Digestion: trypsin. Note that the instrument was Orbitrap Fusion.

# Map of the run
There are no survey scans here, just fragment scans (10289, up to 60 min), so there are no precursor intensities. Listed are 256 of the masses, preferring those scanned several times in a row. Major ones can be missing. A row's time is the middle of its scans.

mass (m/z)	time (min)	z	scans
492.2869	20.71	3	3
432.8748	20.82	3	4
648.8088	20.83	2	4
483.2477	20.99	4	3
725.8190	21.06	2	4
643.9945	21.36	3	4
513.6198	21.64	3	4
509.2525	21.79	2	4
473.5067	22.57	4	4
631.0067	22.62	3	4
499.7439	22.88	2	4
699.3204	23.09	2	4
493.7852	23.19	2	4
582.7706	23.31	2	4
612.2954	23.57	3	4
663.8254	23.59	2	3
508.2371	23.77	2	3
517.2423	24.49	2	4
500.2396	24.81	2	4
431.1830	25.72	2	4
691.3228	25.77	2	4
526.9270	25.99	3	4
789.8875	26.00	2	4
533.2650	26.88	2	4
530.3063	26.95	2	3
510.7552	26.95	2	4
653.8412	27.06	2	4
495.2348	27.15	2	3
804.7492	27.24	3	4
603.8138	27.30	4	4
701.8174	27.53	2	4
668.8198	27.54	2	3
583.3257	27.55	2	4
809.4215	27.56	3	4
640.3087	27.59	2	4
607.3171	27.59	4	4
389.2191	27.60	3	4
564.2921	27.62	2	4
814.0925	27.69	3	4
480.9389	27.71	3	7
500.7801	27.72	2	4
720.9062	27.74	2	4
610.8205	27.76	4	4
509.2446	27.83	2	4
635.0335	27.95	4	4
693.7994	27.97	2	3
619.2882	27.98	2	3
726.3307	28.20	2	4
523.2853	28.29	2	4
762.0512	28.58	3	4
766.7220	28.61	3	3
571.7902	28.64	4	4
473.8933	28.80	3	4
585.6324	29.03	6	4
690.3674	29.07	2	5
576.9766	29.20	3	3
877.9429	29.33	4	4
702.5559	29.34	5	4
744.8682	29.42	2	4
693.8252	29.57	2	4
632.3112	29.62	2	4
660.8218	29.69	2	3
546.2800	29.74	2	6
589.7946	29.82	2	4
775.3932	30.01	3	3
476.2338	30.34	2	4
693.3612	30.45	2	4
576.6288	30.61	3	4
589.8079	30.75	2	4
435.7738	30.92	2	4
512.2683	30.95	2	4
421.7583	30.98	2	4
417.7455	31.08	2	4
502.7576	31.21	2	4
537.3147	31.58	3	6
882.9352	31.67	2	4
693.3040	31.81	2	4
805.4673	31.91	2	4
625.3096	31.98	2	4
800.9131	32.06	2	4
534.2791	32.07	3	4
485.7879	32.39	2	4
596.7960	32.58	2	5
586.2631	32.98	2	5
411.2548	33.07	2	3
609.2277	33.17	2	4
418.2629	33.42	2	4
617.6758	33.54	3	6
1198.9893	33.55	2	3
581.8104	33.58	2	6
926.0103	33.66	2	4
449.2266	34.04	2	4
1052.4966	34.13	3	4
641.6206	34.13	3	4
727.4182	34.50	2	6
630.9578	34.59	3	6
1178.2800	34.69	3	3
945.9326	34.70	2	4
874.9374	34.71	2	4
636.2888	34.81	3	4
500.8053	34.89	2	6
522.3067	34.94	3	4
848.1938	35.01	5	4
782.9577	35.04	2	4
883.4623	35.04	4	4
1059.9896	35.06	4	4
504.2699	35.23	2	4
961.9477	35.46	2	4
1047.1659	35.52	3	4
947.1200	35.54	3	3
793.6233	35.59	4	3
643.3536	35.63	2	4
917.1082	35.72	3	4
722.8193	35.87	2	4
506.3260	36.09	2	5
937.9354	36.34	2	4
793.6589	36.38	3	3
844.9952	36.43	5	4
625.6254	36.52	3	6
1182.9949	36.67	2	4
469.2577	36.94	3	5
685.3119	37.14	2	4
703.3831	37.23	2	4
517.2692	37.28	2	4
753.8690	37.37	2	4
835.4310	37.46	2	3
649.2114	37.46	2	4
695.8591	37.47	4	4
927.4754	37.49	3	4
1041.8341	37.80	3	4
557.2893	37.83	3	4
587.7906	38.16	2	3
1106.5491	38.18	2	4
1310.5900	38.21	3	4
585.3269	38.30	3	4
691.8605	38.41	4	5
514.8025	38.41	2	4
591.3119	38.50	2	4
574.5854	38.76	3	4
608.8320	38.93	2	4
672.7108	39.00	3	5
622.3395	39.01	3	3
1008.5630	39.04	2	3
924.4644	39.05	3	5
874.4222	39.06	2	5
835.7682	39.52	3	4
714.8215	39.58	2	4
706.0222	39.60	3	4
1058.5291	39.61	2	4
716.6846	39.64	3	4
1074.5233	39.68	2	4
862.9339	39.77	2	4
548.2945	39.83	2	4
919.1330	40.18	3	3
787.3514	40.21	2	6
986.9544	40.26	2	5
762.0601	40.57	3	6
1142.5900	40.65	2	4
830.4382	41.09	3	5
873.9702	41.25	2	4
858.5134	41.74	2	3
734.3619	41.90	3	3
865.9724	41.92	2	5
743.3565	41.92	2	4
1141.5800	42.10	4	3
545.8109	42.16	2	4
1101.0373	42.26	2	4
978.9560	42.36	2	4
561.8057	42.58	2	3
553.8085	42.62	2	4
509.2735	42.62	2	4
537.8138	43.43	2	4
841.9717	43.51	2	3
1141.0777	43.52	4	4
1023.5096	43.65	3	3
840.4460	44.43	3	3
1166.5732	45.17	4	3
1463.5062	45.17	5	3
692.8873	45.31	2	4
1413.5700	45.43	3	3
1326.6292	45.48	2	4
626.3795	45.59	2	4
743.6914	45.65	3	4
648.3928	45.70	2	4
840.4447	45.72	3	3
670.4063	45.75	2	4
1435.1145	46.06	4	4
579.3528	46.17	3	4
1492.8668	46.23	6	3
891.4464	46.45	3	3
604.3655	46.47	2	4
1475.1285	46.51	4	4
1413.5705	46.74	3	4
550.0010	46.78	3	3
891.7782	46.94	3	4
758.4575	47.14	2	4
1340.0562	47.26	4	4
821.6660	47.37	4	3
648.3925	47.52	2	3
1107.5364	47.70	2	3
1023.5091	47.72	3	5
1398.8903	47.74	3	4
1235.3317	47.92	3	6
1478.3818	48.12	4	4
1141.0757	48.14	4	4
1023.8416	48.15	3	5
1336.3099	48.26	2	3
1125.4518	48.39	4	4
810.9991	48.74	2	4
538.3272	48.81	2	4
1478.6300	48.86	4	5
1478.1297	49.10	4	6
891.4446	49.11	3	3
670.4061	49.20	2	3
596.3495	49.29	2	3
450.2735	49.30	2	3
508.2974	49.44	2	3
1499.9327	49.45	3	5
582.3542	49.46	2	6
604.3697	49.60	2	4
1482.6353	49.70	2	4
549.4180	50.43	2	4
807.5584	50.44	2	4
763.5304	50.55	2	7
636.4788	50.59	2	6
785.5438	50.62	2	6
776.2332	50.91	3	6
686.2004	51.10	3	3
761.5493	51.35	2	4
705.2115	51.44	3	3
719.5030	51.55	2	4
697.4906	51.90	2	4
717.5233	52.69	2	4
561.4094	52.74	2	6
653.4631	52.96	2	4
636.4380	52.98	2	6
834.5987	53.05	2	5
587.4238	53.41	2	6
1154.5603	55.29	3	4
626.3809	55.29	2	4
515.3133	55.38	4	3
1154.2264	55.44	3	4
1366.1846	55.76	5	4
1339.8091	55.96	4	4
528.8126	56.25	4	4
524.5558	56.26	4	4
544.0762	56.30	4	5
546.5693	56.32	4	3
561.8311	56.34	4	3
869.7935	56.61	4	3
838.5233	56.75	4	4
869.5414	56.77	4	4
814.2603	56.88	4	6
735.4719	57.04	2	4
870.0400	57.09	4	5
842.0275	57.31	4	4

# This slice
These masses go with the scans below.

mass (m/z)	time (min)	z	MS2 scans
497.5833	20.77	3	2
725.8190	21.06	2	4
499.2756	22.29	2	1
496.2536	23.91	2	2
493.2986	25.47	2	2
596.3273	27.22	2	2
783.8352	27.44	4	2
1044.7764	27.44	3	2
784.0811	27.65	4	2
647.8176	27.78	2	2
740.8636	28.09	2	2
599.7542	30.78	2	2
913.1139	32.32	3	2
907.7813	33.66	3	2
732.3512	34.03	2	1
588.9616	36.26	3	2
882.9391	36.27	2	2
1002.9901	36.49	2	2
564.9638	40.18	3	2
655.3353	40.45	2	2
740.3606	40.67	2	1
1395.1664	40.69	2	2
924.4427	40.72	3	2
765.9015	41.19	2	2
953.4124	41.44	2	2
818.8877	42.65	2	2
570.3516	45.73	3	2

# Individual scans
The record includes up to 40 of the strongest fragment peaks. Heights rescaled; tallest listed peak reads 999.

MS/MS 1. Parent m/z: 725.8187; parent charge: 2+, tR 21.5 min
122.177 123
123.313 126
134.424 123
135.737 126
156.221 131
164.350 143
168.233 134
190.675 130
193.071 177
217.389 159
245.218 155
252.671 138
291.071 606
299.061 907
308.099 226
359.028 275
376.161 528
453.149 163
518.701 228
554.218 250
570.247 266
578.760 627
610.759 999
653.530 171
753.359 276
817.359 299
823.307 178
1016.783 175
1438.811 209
Explained peaks: no assignments
Peptide call: no confident match

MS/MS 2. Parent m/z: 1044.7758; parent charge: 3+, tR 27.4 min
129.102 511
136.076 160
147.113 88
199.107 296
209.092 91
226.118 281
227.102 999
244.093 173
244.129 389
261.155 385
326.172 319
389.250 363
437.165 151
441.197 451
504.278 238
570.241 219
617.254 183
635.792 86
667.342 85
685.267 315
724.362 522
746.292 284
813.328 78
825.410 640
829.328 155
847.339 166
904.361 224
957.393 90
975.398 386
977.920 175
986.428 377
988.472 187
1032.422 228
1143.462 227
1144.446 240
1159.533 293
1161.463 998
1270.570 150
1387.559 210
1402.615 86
Explained peaks:
b2-NH3+: 227.102
b12+: 1161.463
y7+: 825.410
y6+: 724.362
y1-H2O+: 129.102
int(PEVD): 441.197
b2+: 244.129
b10+: 975.398
y2+: 261.155
y17++: 986.428
y3+: 389.250
int(PEV): 326.172
int(PEVDED): 685.267
y10+: 1159.533
b7+: 746.292
b2-H2O+: 226.118
b12-NH3+: 1144.446
y4+: 504.278
b11+: 1032.422
b12-H2O+: 1143.462
b9+: 904.361
int(PEVDE): 570.241
b14+: 1387.559
y8+: 988.472
b6+: 617.254
y17-NH3++: 977.920
int(NE): 244.093
b8+: 847.339
imm. Y: 136.076
b8-H2O+: 829.328
int(TGYD): 437.165
y11-NH3+: 1270.570
b10-H2O+: 957.393
y1+: 147.113
y11-NH3++: 635.792
y12+: 1402.615
y5+: 667.342
Peptide call: KDDSGNETGAGEPEVDEDQNGYTGYDKNK 0.99

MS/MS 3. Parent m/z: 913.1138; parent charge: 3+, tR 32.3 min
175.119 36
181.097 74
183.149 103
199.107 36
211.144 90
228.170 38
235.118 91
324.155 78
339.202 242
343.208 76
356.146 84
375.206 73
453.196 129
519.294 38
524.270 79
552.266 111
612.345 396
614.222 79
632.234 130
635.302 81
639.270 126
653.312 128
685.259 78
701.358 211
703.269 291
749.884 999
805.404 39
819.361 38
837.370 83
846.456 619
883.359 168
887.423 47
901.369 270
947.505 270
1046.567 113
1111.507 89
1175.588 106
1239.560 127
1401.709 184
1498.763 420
Explained peaks:
y14++: 749.884
y8+: 846.456
y14+: 1498.763
y6+: 612.345
b8+: 703.269
y9+: 947.505
b10+: 901.369
int(PLQ): 339.202
y13++: 701.358
y13+: 1401.709
b10-H2O+: 883.359
b7+: 632.234
int(PPEE): 453.196
int(PPEEVT): 653.312
b13+: 1239.560
b8-CH4SO+: 639.270
y10+: 1046.567
int(PPEEV): 552.266
int(PL-CO): 183.149
int(PH): 235.118
int(PL): 211.144
b12+: 1111.507
int(PEE): 356.146
b10-CH4SO+: 837.370
b7-H2O+: 614.222
b8-H2O+: 685.259
int(PPE): 324.155
y3+: 343.208
int(PT-H2O): 181.097
y7++: 375.206
y15-NH3++: 805.404
int(PT): 199.107
y1+: 175.119
Peptide call: PGM[Oxidation]GSGEAPTPLQPPEEVTPHPATPAR 0.80; else P[Oxidation]GMGSGEAPTPLQPPEEVTPHPATPAR 0.20
The doubt is over which residue is modified.

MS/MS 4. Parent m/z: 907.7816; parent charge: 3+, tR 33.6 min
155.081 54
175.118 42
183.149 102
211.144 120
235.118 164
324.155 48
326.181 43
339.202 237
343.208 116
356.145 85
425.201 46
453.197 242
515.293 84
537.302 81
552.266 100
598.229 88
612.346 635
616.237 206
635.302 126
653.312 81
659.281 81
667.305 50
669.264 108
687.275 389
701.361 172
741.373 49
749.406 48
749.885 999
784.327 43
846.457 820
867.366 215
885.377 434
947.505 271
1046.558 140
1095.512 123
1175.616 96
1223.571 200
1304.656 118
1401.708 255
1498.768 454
Explained peaks:
y14++: 749.885
y8+: 846.457
y6+: 612.346
y14+: 1498.768
b10+: 885.377
b8+: 687.275
y9+: 947.505
y13+: 1401.708
int(PPEE): 453.197
int(PLQ): 339.202
b10-H2O+: 867.366
b7+: 616.237
b13+: 1223.571
y13++: 701.361
int(PH): 235.118
b12+: 1095.512
int(PL): 211.144
y12+: 1304.656
y3+: 343.208
b8-H2O+: 669.264
int(PL-CO): 183.149
int(PPEEV): 552.266
y11+: 1175.616
b7-H2O+: 598.229
int(PEE): 356.145
y5+: 515.293
int(PPEEVT): 653.312
a8+: 659.281
int(PTPLQ): 537.302
b2+: 155.081
y14-NH3++: 741.373
y7+: 749.406
int(PPE): 324.155
b9+: 784.327
y3-NH3+: 326.181
y1+: 175.118
Peptide call: PGMGSGEAPTPLQPPEEVTPHPATPAR 0.99

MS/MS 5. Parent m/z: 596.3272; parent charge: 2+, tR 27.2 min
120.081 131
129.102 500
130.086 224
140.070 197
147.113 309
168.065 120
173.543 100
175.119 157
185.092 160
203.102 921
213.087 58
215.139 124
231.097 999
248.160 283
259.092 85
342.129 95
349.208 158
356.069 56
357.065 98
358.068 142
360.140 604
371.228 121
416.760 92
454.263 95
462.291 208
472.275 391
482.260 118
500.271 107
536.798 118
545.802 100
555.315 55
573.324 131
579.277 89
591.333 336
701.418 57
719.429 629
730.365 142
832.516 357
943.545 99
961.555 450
Explained peaks:
b2+: 231.097
a2+: 203.102
y6+: 719.429
b3+: 360.140
y1-H2O+: 129.102
y8+: 961.555
y8-H2O++: 472.275
y7+: 832.516
y5+: 591.333
y1+: 147.113
y2+: 248.160
y1-NH3+: 130.086
y4+: 462.291
y3+: 349.208
b6+: 730.365
y5-H2O+: 573.324
int(LT): 215.139
int(EIK): 371.228
y9-H2O++: 536.798
int(EEIK): 500.271
y9++: 545.802
y8-H2O+: 943.545
b3-H2O+: 342.129
y7++: 416.760
int(EE): 259.092
b2-H2O+: 213.087
y6-H2O+: 701.418
Peptide call: TEEIKELTTK 0.99

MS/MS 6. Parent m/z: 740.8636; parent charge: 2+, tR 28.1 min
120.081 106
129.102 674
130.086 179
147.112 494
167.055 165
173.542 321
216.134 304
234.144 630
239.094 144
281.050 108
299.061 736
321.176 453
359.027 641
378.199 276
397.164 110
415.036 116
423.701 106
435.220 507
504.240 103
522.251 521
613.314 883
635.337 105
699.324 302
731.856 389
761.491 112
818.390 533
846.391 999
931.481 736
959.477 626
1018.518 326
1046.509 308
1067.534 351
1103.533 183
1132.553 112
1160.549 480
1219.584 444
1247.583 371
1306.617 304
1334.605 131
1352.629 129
Explained peaks:
b7+: 846.391
a8+: 931.481
y1-H2O+: 129.102
y2+: 234.144
b8+: 959.477
y6+: 522.251
y5+: 435.220
y1+: 147.112
b11+: 1160.549
y3+: 321.176
a12+: 1219.584
p-H2O++: 731.856
b12+: 1247.583
y11+: 1067.534
a9+: 1018.518
b9+: 1046.509
a13+: 1306.617
y2-H2O+: 216.134
b6+: 699.324
y4+: 378.199
b10+: 1103.533
y1-NH3+: 130.086
b13+: 1334.605
a11+: 1132.553
b3-NH3+: 397.164
imm. F: 120.081
b7++: 423.701
y7+: 635.337
y6-H2O+: 504.240
Peptide call: C[Carbamidomethyl]PRPTSFISGGSSK 0.99

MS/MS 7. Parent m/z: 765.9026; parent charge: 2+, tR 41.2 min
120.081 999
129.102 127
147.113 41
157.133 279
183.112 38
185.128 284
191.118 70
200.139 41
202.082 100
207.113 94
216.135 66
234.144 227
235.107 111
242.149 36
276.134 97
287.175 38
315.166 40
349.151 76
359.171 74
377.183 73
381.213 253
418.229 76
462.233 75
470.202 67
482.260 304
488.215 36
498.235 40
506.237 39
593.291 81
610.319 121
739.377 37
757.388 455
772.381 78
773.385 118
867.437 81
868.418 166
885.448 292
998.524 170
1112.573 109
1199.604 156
Explained peaks:
imm. F: 120.081
y6+: 757.388
y4+: 482.260
y7+: 885.448
b2+: 185.128
a2+: 157.133
y3+: 381.213
y2+: 234.144
y8+: 998.524
y7-NH3+: 868.418
y10+: 1199.604
y1-H2O+: 129.102
y5+: 610.319
int(FS): 235.107
y9+: 1112.573
int(SN): 202.082
int(QF): 276.134
int(FS-CO): 207.113
y5-NH3+: 593.291
y7-H2O+: 867.437
int(FSN): 349.151
int(FSNL): 462.233
int(FQT-H2O): 359.171
int(FQT): 377.183
y2-H2O+: 216.135
y1+: 147.113
int(SNL): 315.166
y6-H2O+: 739.377
int(LQ): 242.149
Peptide call: LAFSNLQFQTFSK 0.99

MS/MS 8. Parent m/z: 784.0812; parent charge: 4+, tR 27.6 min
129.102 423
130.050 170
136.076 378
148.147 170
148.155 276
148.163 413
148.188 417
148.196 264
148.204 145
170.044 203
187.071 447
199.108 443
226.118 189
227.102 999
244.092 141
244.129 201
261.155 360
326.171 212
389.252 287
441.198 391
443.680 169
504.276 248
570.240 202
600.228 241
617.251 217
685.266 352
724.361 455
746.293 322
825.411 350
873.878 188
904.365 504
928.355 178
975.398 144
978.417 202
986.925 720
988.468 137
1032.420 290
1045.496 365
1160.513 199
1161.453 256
Compared with scan 2, this peptide measures about 0.99 Da heavier. Shared peaks include scan 2's b11+, b12+, y2+, y3+, y4+, y6+, y7+ and y8+. Shifted by that mass, divided by the ion's charge: scan 2's y10+ to 1160.513, y17++ to 986.925.
Explained peaks:
b2-NH3+: 227.102
y17++: 986.925
b9+: 904.365
y6+: 724.361
int(GE): 187.071
y1-H2O+: 129.102
int(PEVD): 441.198
imm. Y: 136.076
y9+: 1045.496
y2+: 261.155
b14-H2O++: 685.266
y7+: 825.411
b7+: 746.293
b11+: 1032.420
y3+: 389.252
b12+: 1161.453
y4+: 504.276
b6-NH3+: 600.228
b6+: 617.251
int(PEV): 326.171
int(PEVDE): 570.240
y17-NH3++: 978.417
b2+: 244.129
y10+: 1160.513
b2-H2O+: 226.118
y15++: 873.878
b9-H2O++: 443.680
b10+: 975.398
int(NE): 244.092
y8+: 988.468
Peptide call: KDDSGNETGAGEPEVDEDQN[Deamidated]GYTGYDKNK 0.95

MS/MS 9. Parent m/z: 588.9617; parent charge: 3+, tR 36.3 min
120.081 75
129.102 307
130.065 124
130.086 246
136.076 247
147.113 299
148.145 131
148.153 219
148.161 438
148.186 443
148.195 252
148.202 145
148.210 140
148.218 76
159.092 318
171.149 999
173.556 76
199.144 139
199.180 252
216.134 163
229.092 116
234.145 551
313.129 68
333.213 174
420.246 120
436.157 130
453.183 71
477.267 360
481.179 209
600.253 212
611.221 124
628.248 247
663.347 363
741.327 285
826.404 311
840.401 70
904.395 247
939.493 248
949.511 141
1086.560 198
Explained peaks:
a2+: 171.149
y2+: 234.145
y6+: 663.347
y5+: 477.267
imm. W: 159.092
y7+: 826.404
y1-H2O+: 129.102
y1+: 147.113
y8+: 939.493
imm. Y: 136.076
y1-NH3+: 130.086
int(NNDH): 481.179
y9+: 1086.560
y3+: 333.213
y2-H2O+: 216.134
b2+: 199.144
y4+: 420.246
int(NN): 229.092
imm. F: 120.081
Peptide call: VVNNDHFLYWGSVSK 0.99

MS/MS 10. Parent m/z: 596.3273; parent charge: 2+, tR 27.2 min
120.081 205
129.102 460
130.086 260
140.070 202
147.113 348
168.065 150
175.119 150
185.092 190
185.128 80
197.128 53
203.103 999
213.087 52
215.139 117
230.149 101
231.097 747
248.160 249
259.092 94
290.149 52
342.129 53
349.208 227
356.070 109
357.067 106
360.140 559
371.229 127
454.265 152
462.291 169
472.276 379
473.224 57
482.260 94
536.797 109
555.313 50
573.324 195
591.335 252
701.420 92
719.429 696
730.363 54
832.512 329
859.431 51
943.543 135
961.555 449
Same precursor as scan 5 and at about the same time. The peaks in common include scan 5's y1+, y2+, y3+, y4+, y5+, y6+, y7+ and y8+.
Explained peaks:
a2+: 203.103
b2+: 231.097
y6+: 719.429
b3+: 360.140
y1-H2O+: 129.102
y8+: 961.555
y8-H2O++: 472.276
y1+: 147.113
y7+: 832.512
y1-NH3+: 130.086
y5+: 591.335
y2+: 248.160
y3+: 349.208
y5-H2O+: 573.324
y4+: 462.291
y8-H2O+: 943.543
int(EIK): 371.229
int(LT): 215.139
y9-H2O++: 536.797
y2-H2O+: 230.149
int(EE): 259.092
y6-H2O+: 701.420
b4+: 473.224
b6+: 730.363
int(LT-H2O): 197.128
b3-H2O+: 342.129
b2-H2O+: 213.087
Peptide call: TEEIKELTTK 0.99

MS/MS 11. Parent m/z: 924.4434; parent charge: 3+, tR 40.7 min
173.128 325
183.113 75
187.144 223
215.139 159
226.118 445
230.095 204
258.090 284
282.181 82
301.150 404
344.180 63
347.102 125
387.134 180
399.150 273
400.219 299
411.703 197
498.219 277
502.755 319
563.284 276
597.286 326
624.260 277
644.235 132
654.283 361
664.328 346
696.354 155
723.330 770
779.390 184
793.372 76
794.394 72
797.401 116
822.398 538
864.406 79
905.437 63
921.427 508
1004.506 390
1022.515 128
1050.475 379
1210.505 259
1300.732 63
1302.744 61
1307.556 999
Explained peaks:
y12+: 1307.556
y9+: 921.427
int(PQ): 226.118
y3+: 301.150
b10-H2O+: 1004.506
y10+: 1050.475
y12++: 654.283
y6+: 664.328
int(PDGEVV): 597.286
a2+: 173.128
y4+: 400.219
int(PC[Carbamidomethyl]): 258.090
int(PQPDGE): 624.260
int(PDGEV): 498.219
y5+: 563.284
int(PDGE): 399.150
y11+: 1210.505
int(TL-CO): 187.144
int(PC[Carbamidomethyl]-CO): 230.095
int(EPC[Carbamidomethyl]): 387.134
int(TL): 215.139
int(PC[Carbamidomethyl]EGAE): 644.235
b10+: 1022.515
int(C[Carbamidomethyl]EG): 347.102
y8+: 864.406
y7+: 793.372
b2-H2O+: 183.113
int(TLE): 344.180
b9-H2O+: 905.437
Peptide call: SIPQPDGEVVVTLEPC[Carbamidomethyl]EGAETYVN[Ammonia-loss]GK 0.40; else something unlisted 0.60

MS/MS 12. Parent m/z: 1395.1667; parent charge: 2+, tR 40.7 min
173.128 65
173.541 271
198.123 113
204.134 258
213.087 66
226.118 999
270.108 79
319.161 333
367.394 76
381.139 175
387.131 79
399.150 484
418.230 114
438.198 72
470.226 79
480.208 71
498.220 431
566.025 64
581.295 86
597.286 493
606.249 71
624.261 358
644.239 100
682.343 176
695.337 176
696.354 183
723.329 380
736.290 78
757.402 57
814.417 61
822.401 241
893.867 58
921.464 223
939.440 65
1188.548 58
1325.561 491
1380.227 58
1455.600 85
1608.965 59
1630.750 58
Explained peaks:
int(PDGEVV): 597.286
y12+: 1325.561
int(PDGE): 399.150
int(PDGEV): 498.220
int(PQPDGE): 624.261
y3+: 319.161
y2+: 204.134
y6+: 682.343
b7+: 695.337
y4+: 418.230
int(PC[Carbamidomethyl]EGAE): 644.239
y5+: 581.295
int(EPC[Carbamidomethyl]): 387.131
int(PDG): 270.108
int(PQPD): 438.198
a2+: 173.128
y9+: 939.440
Peptide call: SIPQPDGEVVVTLEPC[Carbamidomethyl]EGAETYVN[Deamidated]GK 0.85; else something unlisted 0.15

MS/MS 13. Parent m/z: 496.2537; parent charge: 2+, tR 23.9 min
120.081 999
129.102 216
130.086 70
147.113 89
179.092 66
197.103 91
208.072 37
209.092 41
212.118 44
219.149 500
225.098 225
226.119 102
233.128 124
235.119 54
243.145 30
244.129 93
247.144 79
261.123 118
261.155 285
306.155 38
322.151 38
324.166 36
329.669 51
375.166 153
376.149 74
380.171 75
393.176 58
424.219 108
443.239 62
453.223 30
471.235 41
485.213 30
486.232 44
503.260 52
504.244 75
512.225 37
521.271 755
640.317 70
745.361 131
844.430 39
Explained peaks:
imm. F: 120.081
y4+: 521.271
a2+: 219.149
y2+: 261.155
int(SH): 225.098
y1-H2O+: 129.102
int(PYN): 375.166
y6+: 745.361
int(PY-CO): 233.128
int(PY): 261.123
y3+: 424.219
y2-NH3+: 244.129
int(SH-CO): 197.103
y1+: 147.113
b2+: 247.144
y4-NH3+: 504.244
y1-NH3+: 130.086
a4+: 443.239
int(HP): 235.119
y4-H2O+: 503.260
y5++: 329.669
b4+: 471.235
y7+: 844.430
int(VSH-H2O): 306.155
int(SHP): 322.151
int(HPYN): 512.225
int(VSH): 324.166
int(SHPY): 485.213
y2-H2O+: 243.145
b4-H2O+: 453.223
Peptide call: FVSHPYNK 0.99

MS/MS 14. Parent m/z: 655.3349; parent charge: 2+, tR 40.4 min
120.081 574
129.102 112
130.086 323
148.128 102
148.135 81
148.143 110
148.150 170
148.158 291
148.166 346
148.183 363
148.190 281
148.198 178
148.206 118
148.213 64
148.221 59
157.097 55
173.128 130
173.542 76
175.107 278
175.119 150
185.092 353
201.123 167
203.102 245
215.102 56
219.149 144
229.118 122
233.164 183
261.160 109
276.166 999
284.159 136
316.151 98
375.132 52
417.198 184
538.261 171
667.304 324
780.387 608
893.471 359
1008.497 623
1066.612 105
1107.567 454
Explained peaks:
y2+: 276.166
y8+: 1008.497
y6+: 780.387
imm. F: 120.081
y9+: 1107.567
y7+: 893.471
b2-H2O+: 185.092
y5+: 667.304
a2+: 175.107
b2+: 203.102
b4+: 417.198
y4+: 538.261
int(TV): 201.123
y1+: 175.119
b3-H2O+: 284.159
int(TV-CO): 173.128
int(DI): 229.118
int(TVD): 316.151
int(VD): 215.102
Peptide call: TTVDILEFDTR 0.99

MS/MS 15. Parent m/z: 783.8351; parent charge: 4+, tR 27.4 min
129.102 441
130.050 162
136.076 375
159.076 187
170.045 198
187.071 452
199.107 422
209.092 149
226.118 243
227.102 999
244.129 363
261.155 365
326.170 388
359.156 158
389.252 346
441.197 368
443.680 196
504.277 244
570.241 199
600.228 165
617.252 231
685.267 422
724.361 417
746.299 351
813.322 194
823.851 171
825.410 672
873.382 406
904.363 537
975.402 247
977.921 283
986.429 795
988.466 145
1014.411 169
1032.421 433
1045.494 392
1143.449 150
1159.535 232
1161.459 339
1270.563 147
Same neutral mass as scan 2, at another charge and at about the same time. Shared peaks include that scan's y2+, y3+, y4+, y6+, y7+, y8+, y10+ and y17++.
Explained peaks:
b2-NH3+: 227.102
y17++: 986.429
y7+: 825.410
b9+: 904.363
int(GE): 187.071
y1-H2O+: 129.102
b11+: 1032.421
int(PEVDED): 685.267
y6+: 724.361
y15++: 873.382
y9+: 1045.494
int(PEV): 326.170
imm. Y: 136.076
int(PEVD): 441.197
y2+: 261.155
b2+: 244.129
b7+: 746.299
y3+: 389.252
b12+: 1161.459
y17-NH3++: 977.921
b10+: 975.402
y4+: 504.277
b2-H2O+: 226.118
y10+: 1159.535
b6+: 617.252
int(PEVDE): 570.241
b9-H2O++: 443.680
int(TG): 159.076
y14++: 823.851
b11-H2O+: 1014.411
b6-NH3+: 600.228
b3+: 359.156
b12-H2O+: 1143.449
y11-NH3+: 1270.563
y8+: 988.466
Peptide call: KDDSGNETGAGEPEVDEDQNGYTGYDKNK 0.99

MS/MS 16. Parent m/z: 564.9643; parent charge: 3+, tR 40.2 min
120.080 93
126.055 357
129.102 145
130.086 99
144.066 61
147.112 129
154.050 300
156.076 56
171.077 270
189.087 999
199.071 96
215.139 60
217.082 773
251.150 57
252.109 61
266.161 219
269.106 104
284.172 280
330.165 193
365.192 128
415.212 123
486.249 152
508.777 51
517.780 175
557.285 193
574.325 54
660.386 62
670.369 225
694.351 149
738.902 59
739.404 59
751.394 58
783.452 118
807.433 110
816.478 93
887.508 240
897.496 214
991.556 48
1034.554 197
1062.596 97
Explained peaks:
a2+: 189.087
b2+: 217.082
y2+: 284.172
y6+: 670.369
y2-H2O+: 266.161
y8+: 897.496
y9+: 1034.554
y5+: 557.285
int(SEI): 330.165
y9++: 517.780
y4+: 486.249
y1-H2O+: 129.102
y1+: 147.112
int(LHN): 365.192
y3+: 415.212
y7+: 783.452
int(MH): 269.106
y1-NH3+: 130.086
b2-H2O+: 199.071
int(HN): 252.109
y13++ isotope: 739.404
y13++: 738.902
int(LH): 251.150
y10++: 574.325
Peptide call: SESEILHNILAAMHK 0.99

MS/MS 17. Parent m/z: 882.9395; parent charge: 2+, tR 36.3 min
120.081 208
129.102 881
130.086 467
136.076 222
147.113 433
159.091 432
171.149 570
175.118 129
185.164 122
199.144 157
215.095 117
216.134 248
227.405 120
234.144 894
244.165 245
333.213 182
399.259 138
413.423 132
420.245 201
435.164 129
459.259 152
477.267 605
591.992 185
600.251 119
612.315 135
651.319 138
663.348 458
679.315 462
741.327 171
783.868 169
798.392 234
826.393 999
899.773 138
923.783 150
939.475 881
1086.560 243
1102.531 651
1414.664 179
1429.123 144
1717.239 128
Same neutral mass as scan 9, at another charge and at about the same time. Recurring here: scan 9's b2+, y1+, y2+, y3+, y4+, y5+, y6+ and y9+.
Explained peaks:
y2+: 234.144
y1-H2O+: 129.102
b8+: 939.475
b9+: 1102.531
y5+: 477.267
a2+: 171.149
y1-NH3+: 130.086
b6+: 679.315
y6+: 663.348
y1+: 147.113
imm. W: 159.091
y2-H2O+: 216.134
y9+: 1086.560
imm. Y: 136.076
imm. F: 120.081
y4+: 420.245
y3+: 333.213
b12-H2O+: 1414.664
y13++: 783.868
b2+: 199.144
y5-H2O+: 459.259
a6+: 651.319
y10++: 612.315
Peptide call: VVNNDHFLYWGSVSK 0.99

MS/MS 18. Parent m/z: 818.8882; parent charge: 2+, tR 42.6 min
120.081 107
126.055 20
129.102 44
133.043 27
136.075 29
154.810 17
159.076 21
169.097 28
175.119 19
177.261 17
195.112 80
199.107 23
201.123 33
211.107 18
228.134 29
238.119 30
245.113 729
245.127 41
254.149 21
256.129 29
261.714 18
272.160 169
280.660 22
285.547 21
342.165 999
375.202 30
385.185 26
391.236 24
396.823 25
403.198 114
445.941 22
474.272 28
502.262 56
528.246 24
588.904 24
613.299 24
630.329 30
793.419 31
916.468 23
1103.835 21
Explained peaks: no assignments
Peptide call: unassigned

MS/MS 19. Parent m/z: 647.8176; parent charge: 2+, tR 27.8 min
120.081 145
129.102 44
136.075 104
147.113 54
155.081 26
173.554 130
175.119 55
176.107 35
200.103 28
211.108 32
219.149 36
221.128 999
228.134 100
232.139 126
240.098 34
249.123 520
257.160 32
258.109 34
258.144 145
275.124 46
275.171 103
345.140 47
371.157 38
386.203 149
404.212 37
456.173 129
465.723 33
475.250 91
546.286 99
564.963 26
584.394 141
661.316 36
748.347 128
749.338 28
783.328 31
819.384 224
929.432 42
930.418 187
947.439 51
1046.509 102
Explained peaks:
a2+: 221.128
b2+: 249.123
y8+: 819.384
y9-NH3+: 930.418
y3-H2O+: 386.203
y2-NH3+: 258.144
imm. F: 120.081
y7+: 748.347
y2+: 275.171
y10+: 1046.509
int(VQ): 228.134
y5+: 546.286
y4+: 475.250
y1+: 147.113
y9+: 947.439
int(ASDA): 345.140
y1-H2O+: 129.102
y9-H2O+: 929.432
y3+: 404.212
y6+: 661.316
int(EQ-H2O): 240.098
int(EQ): 258.109
y2-H2O+: 257.160
b7+: 749.338
int(QA): 200.103
Peptide call: TFVQASDAAEQK 0.99

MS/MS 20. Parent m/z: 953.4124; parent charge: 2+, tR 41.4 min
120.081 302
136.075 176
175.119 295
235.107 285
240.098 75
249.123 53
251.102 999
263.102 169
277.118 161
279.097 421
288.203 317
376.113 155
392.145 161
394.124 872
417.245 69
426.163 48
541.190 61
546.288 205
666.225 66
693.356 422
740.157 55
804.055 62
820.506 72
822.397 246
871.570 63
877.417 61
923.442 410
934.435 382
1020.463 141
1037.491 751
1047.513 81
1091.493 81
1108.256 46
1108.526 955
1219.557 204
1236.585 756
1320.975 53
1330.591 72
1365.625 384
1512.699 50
Explained peaks:
a2+: 251.102
y9+: 1108.526
b3+: 394.124
y10+: 1236.585
y8+: 1037.491
y5+: 693.356
b2+: 279.097
y7+: 923.442
y11+: 1365.625
y2+: 288.203
imm. F: 120.081
y1+: 175.119
int(DF-CO): 235.107
y6+: 822.397
y4+: 546.288
y10-NH3+: 1219.557
imm. Y: 136.075
int(DF): 263.102
int(DFE): 392.145
int(FE): 277.118
b3-H2O+: 376.113
y8-NH3+: 1020.463
y9-NH3+: 1091.493
y3+: 417.245
b4+: 541.190
int(FE-CO): 249.123
y12+: 1512.699
int(YDF): 426.163
Peptide call: DYDFEQANTEFEELR 0.99

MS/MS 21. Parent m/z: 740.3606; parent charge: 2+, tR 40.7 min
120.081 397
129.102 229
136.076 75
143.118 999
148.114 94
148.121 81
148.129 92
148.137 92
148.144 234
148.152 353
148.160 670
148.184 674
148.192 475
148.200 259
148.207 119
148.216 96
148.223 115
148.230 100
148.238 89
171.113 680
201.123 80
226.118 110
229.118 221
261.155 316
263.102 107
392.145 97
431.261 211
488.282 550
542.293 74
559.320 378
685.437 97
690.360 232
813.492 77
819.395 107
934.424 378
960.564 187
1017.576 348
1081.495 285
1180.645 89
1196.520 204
Explained peaks:
a2+: 143.118
b2+: 171.113
y5+: 488.282
imm. F: 120.081
y9+: 934.424
y6+: 559.320
y2+: 261.155
y10+: 1081.495
y7+: 690.360
y1-H2O+: 129.102
int(ID): 229.118
y4+: 431.261
y11+: 1196.520
y8+: 819.395
int(DF): 263.102
int(FDE): 392.145
int(ID-CO): 201.123
y6-NH3+: 542.293
Peptide call: AVIDFDEMAGGLNK 0.99
Likely interfering peptide: LGEYGFQNALIVR, 2+, precursor 740.40. Ions: y6+ 685.437, y7+ 813.492, y8+ 960.564, y10+ 1180.645

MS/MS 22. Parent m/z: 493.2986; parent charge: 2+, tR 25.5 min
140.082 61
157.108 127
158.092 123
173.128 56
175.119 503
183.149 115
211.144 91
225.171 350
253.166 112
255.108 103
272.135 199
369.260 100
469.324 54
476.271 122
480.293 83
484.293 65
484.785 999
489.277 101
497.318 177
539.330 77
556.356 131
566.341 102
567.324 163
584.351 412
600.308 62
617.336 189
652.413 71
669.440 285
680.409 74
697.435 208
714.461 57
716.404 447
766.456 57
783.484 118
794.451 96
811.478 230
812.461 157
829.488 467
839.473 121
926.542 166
Explained peaks:
p-NH3++: 484.785
y1+: 175.119
y7+: 829.488
y6+: 716.404
b5+: 584.351
a6+: 669.440
b7+: 811.478
b6+: 697.435
y2-NH3+: 272.135
y5+: 617.336
b4+: 497.318
b5-NH3+: 567.324
y7-NH3+: 812.461
a5+: 556.356
y1-H2O+: 157.108
y1-NH3+: 158.092
a7+: 783.484
b2-NH3+: 253.166
b5-H2O+: 566.341
y4+: 489.277
b3+: 369.260
b7-NH3+: 794.451
b4-NH3+: 480.293
b6-NH3+: 680.409
p-H2O++: 484.293
y5-NH3+: 600.308
a4+: 469.324
Peptide call: RLVQSINR 0.99

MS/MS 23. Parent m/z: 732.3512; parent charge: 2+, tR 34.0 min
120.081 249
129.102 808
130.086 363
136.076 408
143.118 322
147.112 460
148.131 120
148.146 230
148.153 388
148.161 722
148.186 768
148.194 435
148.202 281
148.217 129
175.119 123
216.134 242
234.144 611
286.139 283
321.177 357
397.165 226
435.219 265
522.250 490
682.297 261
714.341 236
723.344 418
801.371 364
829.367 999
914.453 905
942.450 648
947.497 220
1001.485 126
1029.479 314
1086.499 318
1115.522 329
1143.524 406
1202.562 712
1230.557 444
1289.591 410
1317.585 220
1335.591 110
Compared with scan 6, this peptide measures about 17.02 Da lighter. Shared peaks include scan 6's y1+, y2+, y3+, y5+ and y6+. Shifted by that mass: scan 6's b6+ to 682.297, b7+ to 829.367, b8+ to 942.450, b9+ to 1029.479, b10+ to 1086.499.
Explained peaks:
b7+: 829.367
a8+: 914.453
y1-H2O+: 129.102
a12+: 1202.562
b8+: 942.450
y2+: 234.144
y6+: 522.250
y1+: 147.112
b12+: 1230.557
p-H2O++: 723.344
a13+: 1289.591
b11+: 1143.524
a7+: 801.371
y1-NH3+: 130.086
y3+: 321.177
a11+: 1115.522
b10+: 1086.499
b9+: 1029.479
int(PTS): 286.139
y5+: 435.219
b6+: 682.297
imm. F: 120.081
y2-H2O+: 216.134
b3+: 397.165
b13+: 1317.585
a9+: 1001.485
Peptide call: C[Pyro-carbamidomethyl]PRPTSFISGGSSK 0.70; else something unlisted 0.30

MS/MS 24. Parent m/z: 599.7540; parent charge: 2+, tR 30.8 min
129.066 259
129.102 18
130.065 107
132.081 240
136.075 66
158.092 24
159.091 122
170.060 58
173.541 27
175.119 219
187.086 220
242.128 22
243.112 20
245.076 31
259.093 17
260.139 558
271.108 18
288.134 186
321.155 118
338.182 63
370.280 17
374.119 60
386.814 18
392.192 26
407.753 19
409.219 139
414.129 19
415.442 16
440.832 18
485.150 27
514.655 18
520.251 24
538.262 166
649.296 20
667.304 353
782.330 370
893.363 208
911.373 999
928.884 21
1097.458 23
Explained peaks:
y7+: 911.373
a2+: 260.139
y6+: 782.330
y5+: 667.304
y1+: 175.119
y7-H2O+: 893.363
b2+: 288.134
y4+: 538.262
y3+: 409.219
imm. W: 159.091
y2-NH3+: 321.155
imm. Y: 136.075
y2+: 338.182
int(EDE): 374.119
int(ED): 245.076
y3-NH3+: 392.192
y1-NH3+: 158.092
y4-H2O+: 520.251
y8+: 1097.458
y5-H2O+: 649.296
int(EE): 259.093
Peptide call: TWEDEEAYR 0.99

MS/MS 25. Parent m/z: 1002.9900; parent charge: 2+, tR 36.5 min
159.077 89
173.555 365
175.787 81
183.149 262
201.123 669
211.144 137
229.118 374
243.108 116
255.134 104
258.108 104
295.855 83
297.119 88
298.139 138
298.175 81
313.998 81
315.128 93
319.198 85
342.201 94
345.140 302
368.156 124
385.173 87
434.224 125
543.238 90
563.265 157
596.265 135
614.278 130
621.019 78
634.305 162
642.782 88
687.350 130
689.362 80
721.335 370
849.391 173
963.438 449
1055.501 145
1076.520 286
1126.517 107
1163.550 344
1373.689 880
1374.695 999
Explained peaks:
y13+ isotope: 1374.695
y13+: 1373.689
a2+: 201.123
y9+: 963.438
b2+: 229.118
y7+: 721.335
y11+: 1163.550
y10+: 1076.520
int(PL-CO): 183.149
y8+: 849.391
y6+: 634.305
y5+: 563.265
b3-H2O+: 298.139
int(PL): 211.144
y13++: 687.350
b7-H2O+: 614.278
y4+: 434.224
int(NQ): 243.108
b6-H2O+: 543.238
int(TG): 159.077
b4-H2O+: 385.173
y3+: 319.198
int(PLS): 298.175
Peptide call: DLSSTGAPLSLNQSAEDATK 0.99

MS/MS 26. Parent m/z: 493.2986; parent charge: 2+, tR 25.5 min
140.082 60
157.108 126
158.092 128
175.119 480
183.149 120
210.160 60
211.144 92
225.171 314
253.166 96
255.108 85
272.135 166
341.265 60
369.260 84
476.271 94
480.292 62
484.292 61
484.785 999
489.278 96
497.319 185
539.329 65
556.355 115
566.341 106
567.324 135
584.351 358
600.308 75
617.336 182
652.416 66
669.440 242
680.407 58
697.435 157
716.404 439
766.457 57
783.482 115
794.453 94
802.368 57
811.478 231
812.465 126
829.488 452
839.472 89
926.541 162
Same precursor as scan 22 and at about the same time. Recurring here: scan 22's b5+, b6+, b7+, y1+, y4+, y5+, y6+ and y7+.
Explained peaks:
p-NH3++: 484.785
y1+: 175.119
y7+: 829.488
y6+: 716.404
b5+: 584.351
a6+: 669.440
b7+: 811.478
b4+: 497.319
y5+: 617.336
y2-NH3+: 272.135
b6+: 697.435
b5-NH3+: 567.324
y1-NH3+: 158.092
y7-NH3+: 812.465
y1-H2O+: 157.108
a7+: 783.482
a5+: 556.355
b5-H2O+: 566.341
b2-NH3+: 253.166
y4+: 489.278
b7-NH3+: 794.453
b3+: 369.260
y5-NH3+: 600.308
b4-NH3+: 480.292
p-H2O++: 484.292
a3+: 341.265
b6-NH3+: 680.407
Peptide call: RLVQSINR 0.99

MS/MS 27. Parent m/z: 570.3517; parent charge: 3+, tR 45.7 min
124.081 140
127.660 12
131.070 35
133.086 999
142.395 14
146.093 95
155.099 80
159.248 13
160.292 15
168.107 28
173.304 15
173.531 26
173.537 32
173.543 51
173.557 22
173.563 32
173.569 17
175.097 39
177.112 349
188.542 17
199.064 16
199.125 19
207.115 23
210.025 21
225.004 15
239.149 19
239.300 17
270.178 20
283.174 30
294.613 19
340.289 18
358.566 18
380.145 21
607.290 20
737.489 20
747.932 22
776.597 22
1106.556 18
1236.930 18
Explained peaks: no assignments
Peptide call: no peptide assigned

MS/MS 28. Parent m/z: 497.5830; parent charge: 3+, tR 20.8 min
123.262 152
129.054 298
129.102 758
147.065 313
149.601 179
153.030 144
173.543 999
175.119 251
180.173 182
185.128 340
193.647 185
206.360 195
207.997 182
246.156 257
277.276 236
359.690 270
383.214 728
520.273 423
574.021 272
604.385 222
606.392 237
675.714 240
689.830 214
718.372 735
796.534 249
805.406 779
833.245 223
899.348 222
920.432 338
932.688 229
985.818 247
Explained peaks:
y7+: 805.406
y6+: 718.372
y3+: 383.214
y4+: 520.273
b2+: 185.128
y8+: 920.432
y6++: 359.690
y2+: 246.156
y1+: 175.119
Peptide call: IAEEKDSPTHHAR 0.99

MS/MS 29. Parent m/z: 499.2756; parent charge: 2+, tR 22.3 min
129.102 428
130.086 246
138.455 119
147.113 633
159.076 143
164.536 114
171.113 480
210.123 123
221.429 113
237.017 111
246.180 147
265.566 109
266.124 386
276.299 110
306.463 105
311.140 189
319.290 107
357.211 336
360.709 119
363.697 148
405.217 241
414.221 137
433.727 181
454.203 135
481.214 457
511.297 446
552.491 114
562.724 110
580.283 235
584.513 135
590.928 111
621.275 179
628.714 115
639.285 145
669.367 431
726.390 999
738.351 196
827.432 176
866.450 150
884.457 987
Explained peaks:
y7+: 726.390
y9+: 884.457
y1+: 147.113
b2+: 171.113
y4+: 511.297
y6+: 669.367
y1-H2O+: 129.102
int(HQ): 266.124
y3-NH3+: 357.211
y1-NH3+: 130.086
y8-H2O++: 405.217
y9-H2O++: 433.727
y8+: 827.432
y9-H2O+: 866.450
y7++: 363.697
y2+: 246.180
int(GT): 159.076
y8++: 414.221
Peptide call: LGTGGTHQVK 0.99

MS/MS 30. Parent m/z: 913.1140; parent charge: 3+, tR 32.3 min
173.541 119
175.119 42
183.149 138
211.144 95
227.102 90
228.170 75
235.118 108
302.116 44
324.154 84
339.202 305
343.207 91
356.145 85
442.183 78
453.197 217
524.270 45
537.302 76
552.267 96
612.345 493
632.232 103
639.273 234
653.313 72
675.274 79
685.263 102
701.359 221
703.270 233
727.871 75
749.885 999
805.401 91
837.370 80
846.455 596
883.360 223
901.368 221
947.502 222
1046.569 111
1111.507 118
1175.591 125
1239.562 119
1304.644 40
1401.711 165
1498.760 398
Compared with scan 4, the neutral mass is about 16.00 Da heavier. The peaks in common include that scan's y6+, y8+, y9+, y12+, y13+, y13++, y14+ and y14++. Shifted by that mass: that scan's b7+ to 632.232, b8+ to 703.270, b10+ to 901.368, b12+ to 1111.507, b13+ to 1239.562.
Explained peaks:
y14++: 749.885
y8+: 846.455
y6+: 612.345
y14+: 1498.760
int(PLQ): 339.202
b8-CH4SO+: 639.273
b8+: 703.270
b10-H2O+: 883.360
y9+: 947.502
b10+: 901.368
y13++: 701.359
int(PPEE): 453.197
y13+: 1401.711
int(PL-CO): 183.149
b13+: 1239.562
b12+: 1111.507
y10+: 1046.569
int(PH): 235.118
b7+: 632.232
b8-H2O+: 685.263
int(PPEEV): 552.267
int(PL): 211.144
y3+: 343.207
y15-NH3++: 805.401
int(PE): 227.102
int(PEE): 356.145
int(PPE): 324.154
b10-CH4SO+: 837.370
a8+: 675.274
int(PTPLQ): 537.302
int(PPEEVT): 653.313
b3+: 302.116
y1+: 175.119
y12+: 1304.644
Peptide call: PGM[Oxidation]GSGEAPTPLQPPEEVTPHPATPAR 0.70; else P[Oxidation]GMGSGEAPTPLQPPEEVTPHPATPAR 0.30
The doubt is over which residue is modified.

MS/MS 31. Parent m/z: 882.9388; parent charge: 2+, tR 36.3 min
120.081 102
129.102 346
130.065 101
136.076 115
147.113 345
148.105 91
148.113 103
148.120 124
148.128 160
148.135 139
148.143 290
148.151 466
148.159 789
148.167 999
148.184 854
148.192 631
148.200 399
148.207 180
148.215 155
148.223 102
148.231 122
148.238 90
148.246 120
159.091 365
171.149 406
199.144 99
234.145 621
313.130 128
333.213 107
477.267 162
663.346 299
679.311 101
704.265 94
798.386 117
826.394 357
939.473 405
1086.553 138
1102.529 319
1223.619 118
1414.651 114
Same neutral mass as scan 9, at another charge and at about the same time. Shared peaks include that scan's b2+, y1+, y2+, y3+, y5+, y6+ and y9+.
Explained peaks:
y2+: 234.145
a2+: 171.149
b8+: 939.473
imm. W: 159.091
y1-H2O+: 129.102
y1+: 147.113
b9+: 1102.529
y6+: 663.346
y5+: 477.267
y9+: 1086.553
y10+: 1223.619
imm. Y: 136.076
b12-H2O+: 1414.651
y3+: 333.213
imm. F: 120.081
b6+: 679.311
b2+: 199.144
Peptide call: VVNNDHFLYWGSVSK 0.99

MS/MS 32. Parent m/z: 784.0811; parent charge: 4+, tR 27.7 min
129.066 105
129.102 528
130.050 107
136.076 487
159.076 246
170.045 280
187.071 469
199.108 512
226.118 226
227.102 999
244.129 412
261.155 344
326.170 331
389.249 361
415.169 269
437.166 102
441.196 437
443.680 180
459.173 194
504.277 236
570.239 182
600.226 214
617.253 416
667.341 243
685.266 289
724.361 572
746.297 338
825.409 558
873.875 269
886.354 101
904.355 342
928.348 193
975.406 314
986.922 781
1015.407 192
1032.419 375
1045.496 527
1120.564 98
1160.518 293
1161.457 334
Same precursor as scan 8 and at about the same time. The peaks in common include scan 8's y3+, y4+, y6+, y7+, y9+, y10+, y15++ and y17++.
Explained peaks:
b2-NH3+: 227.102
y17++: 986.922
y6+: 724.361
y7+: 825.409
y1-H2O+: 129.102
y9+: 1045.496
imm. Y: 136.076
int(GE): 187.071
int(PEVD): 441.196
b6+: 617.253
b2+: 244.129
b11+: 1032.419
y3+: 389.249
y2+: 261.155
b9+: 904.355
b7+: 746.297
b12+: 1161.457
int(PEV): 326.170
b10+: 975.406
y10+: 1160.518
int(PEVDED): 685.266
b8-H2O++: 415.169
y15++: 873.875
int(TG): 159.076
y5+: 667.341
y4+: 504.277
b2-H2O+: 226.118
b6-NH3+: 600.226
int(VDED): 459.173
b11-NH3+: 1015.407
int(PEVDE): 570.239
b9-H2O++: 443.680
int(GA): 129.066
int(N[Deamidated]GYT): 437.166
b9-H2O+: 886.354
Peptide call: KDDSGNETGAGEPEVDEDQN[Deamidated]GYTGYDKNK 0.98

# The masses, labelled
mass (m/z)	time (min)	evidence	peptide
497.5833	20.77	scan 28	IAEEKDSPTHHAR
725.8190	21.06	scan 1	unlabelled
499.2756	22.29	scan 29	LGTGGTHQVK
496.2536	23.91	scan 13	FVSHPYNK
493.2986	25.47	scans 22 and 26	RLVQSINR
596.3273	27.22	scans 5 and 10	TEEIKELTTK
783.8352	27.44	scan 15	KDDSGNETGAGEPEVDEDQNGYTGYDKNK
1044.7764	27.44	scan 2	KDDSGNETGAGEPEVDEDQNGYTGYDKNK
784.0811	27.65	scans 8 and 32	KDDSGNETGAGEPEVDEDQN[Deamidated]GYTGYDKNK
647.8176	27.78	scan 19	TFVQASDAAEQK
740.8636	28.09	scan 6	C[Carbamidomethyl]PRPTSFISGGSSK
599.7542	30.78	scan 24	TWEDEEAYR
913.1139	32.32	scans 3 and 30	PGM[Oxidation]GSGEAPTPLQPPEEVTPHPATPAR (site uncertain)
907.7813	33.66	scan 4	PGMGSGEAPTPLQPPEEVTPHPATPAR
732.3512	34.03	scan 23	C[Pyro-carbamidomethyl]PRPTSFISGGSSK (uncertain)
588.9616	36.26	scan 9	VVNNDHFLYWGSVSK
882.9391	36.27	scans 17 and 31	VVNNDHFLYWGSVSK
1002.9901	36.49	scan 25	DLSSTGAPLSLNQSAEDATK
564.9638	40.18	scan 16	SESEILHNILAAMHK
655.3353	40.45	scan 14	TTVDILEFDTR
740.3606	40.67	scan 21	AVIDFDEMAGGLNK
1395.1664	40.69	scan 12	SIPQPDGEVVVTLEPC[Carbamidomethyl]EGAETYVN[Deamidated]GK
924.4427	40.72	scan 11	SIPQPDGEVVVTLEPC[Carbamidomethyl]EGAETYVN[Ammonia-loss]GK (only a guess)
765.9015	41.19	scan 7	LAFSNLQFQTFSK
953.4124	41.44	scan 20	DYDFEQANTEFEELR
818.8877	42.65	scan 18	unlabelled
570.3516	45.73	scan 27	unlabelled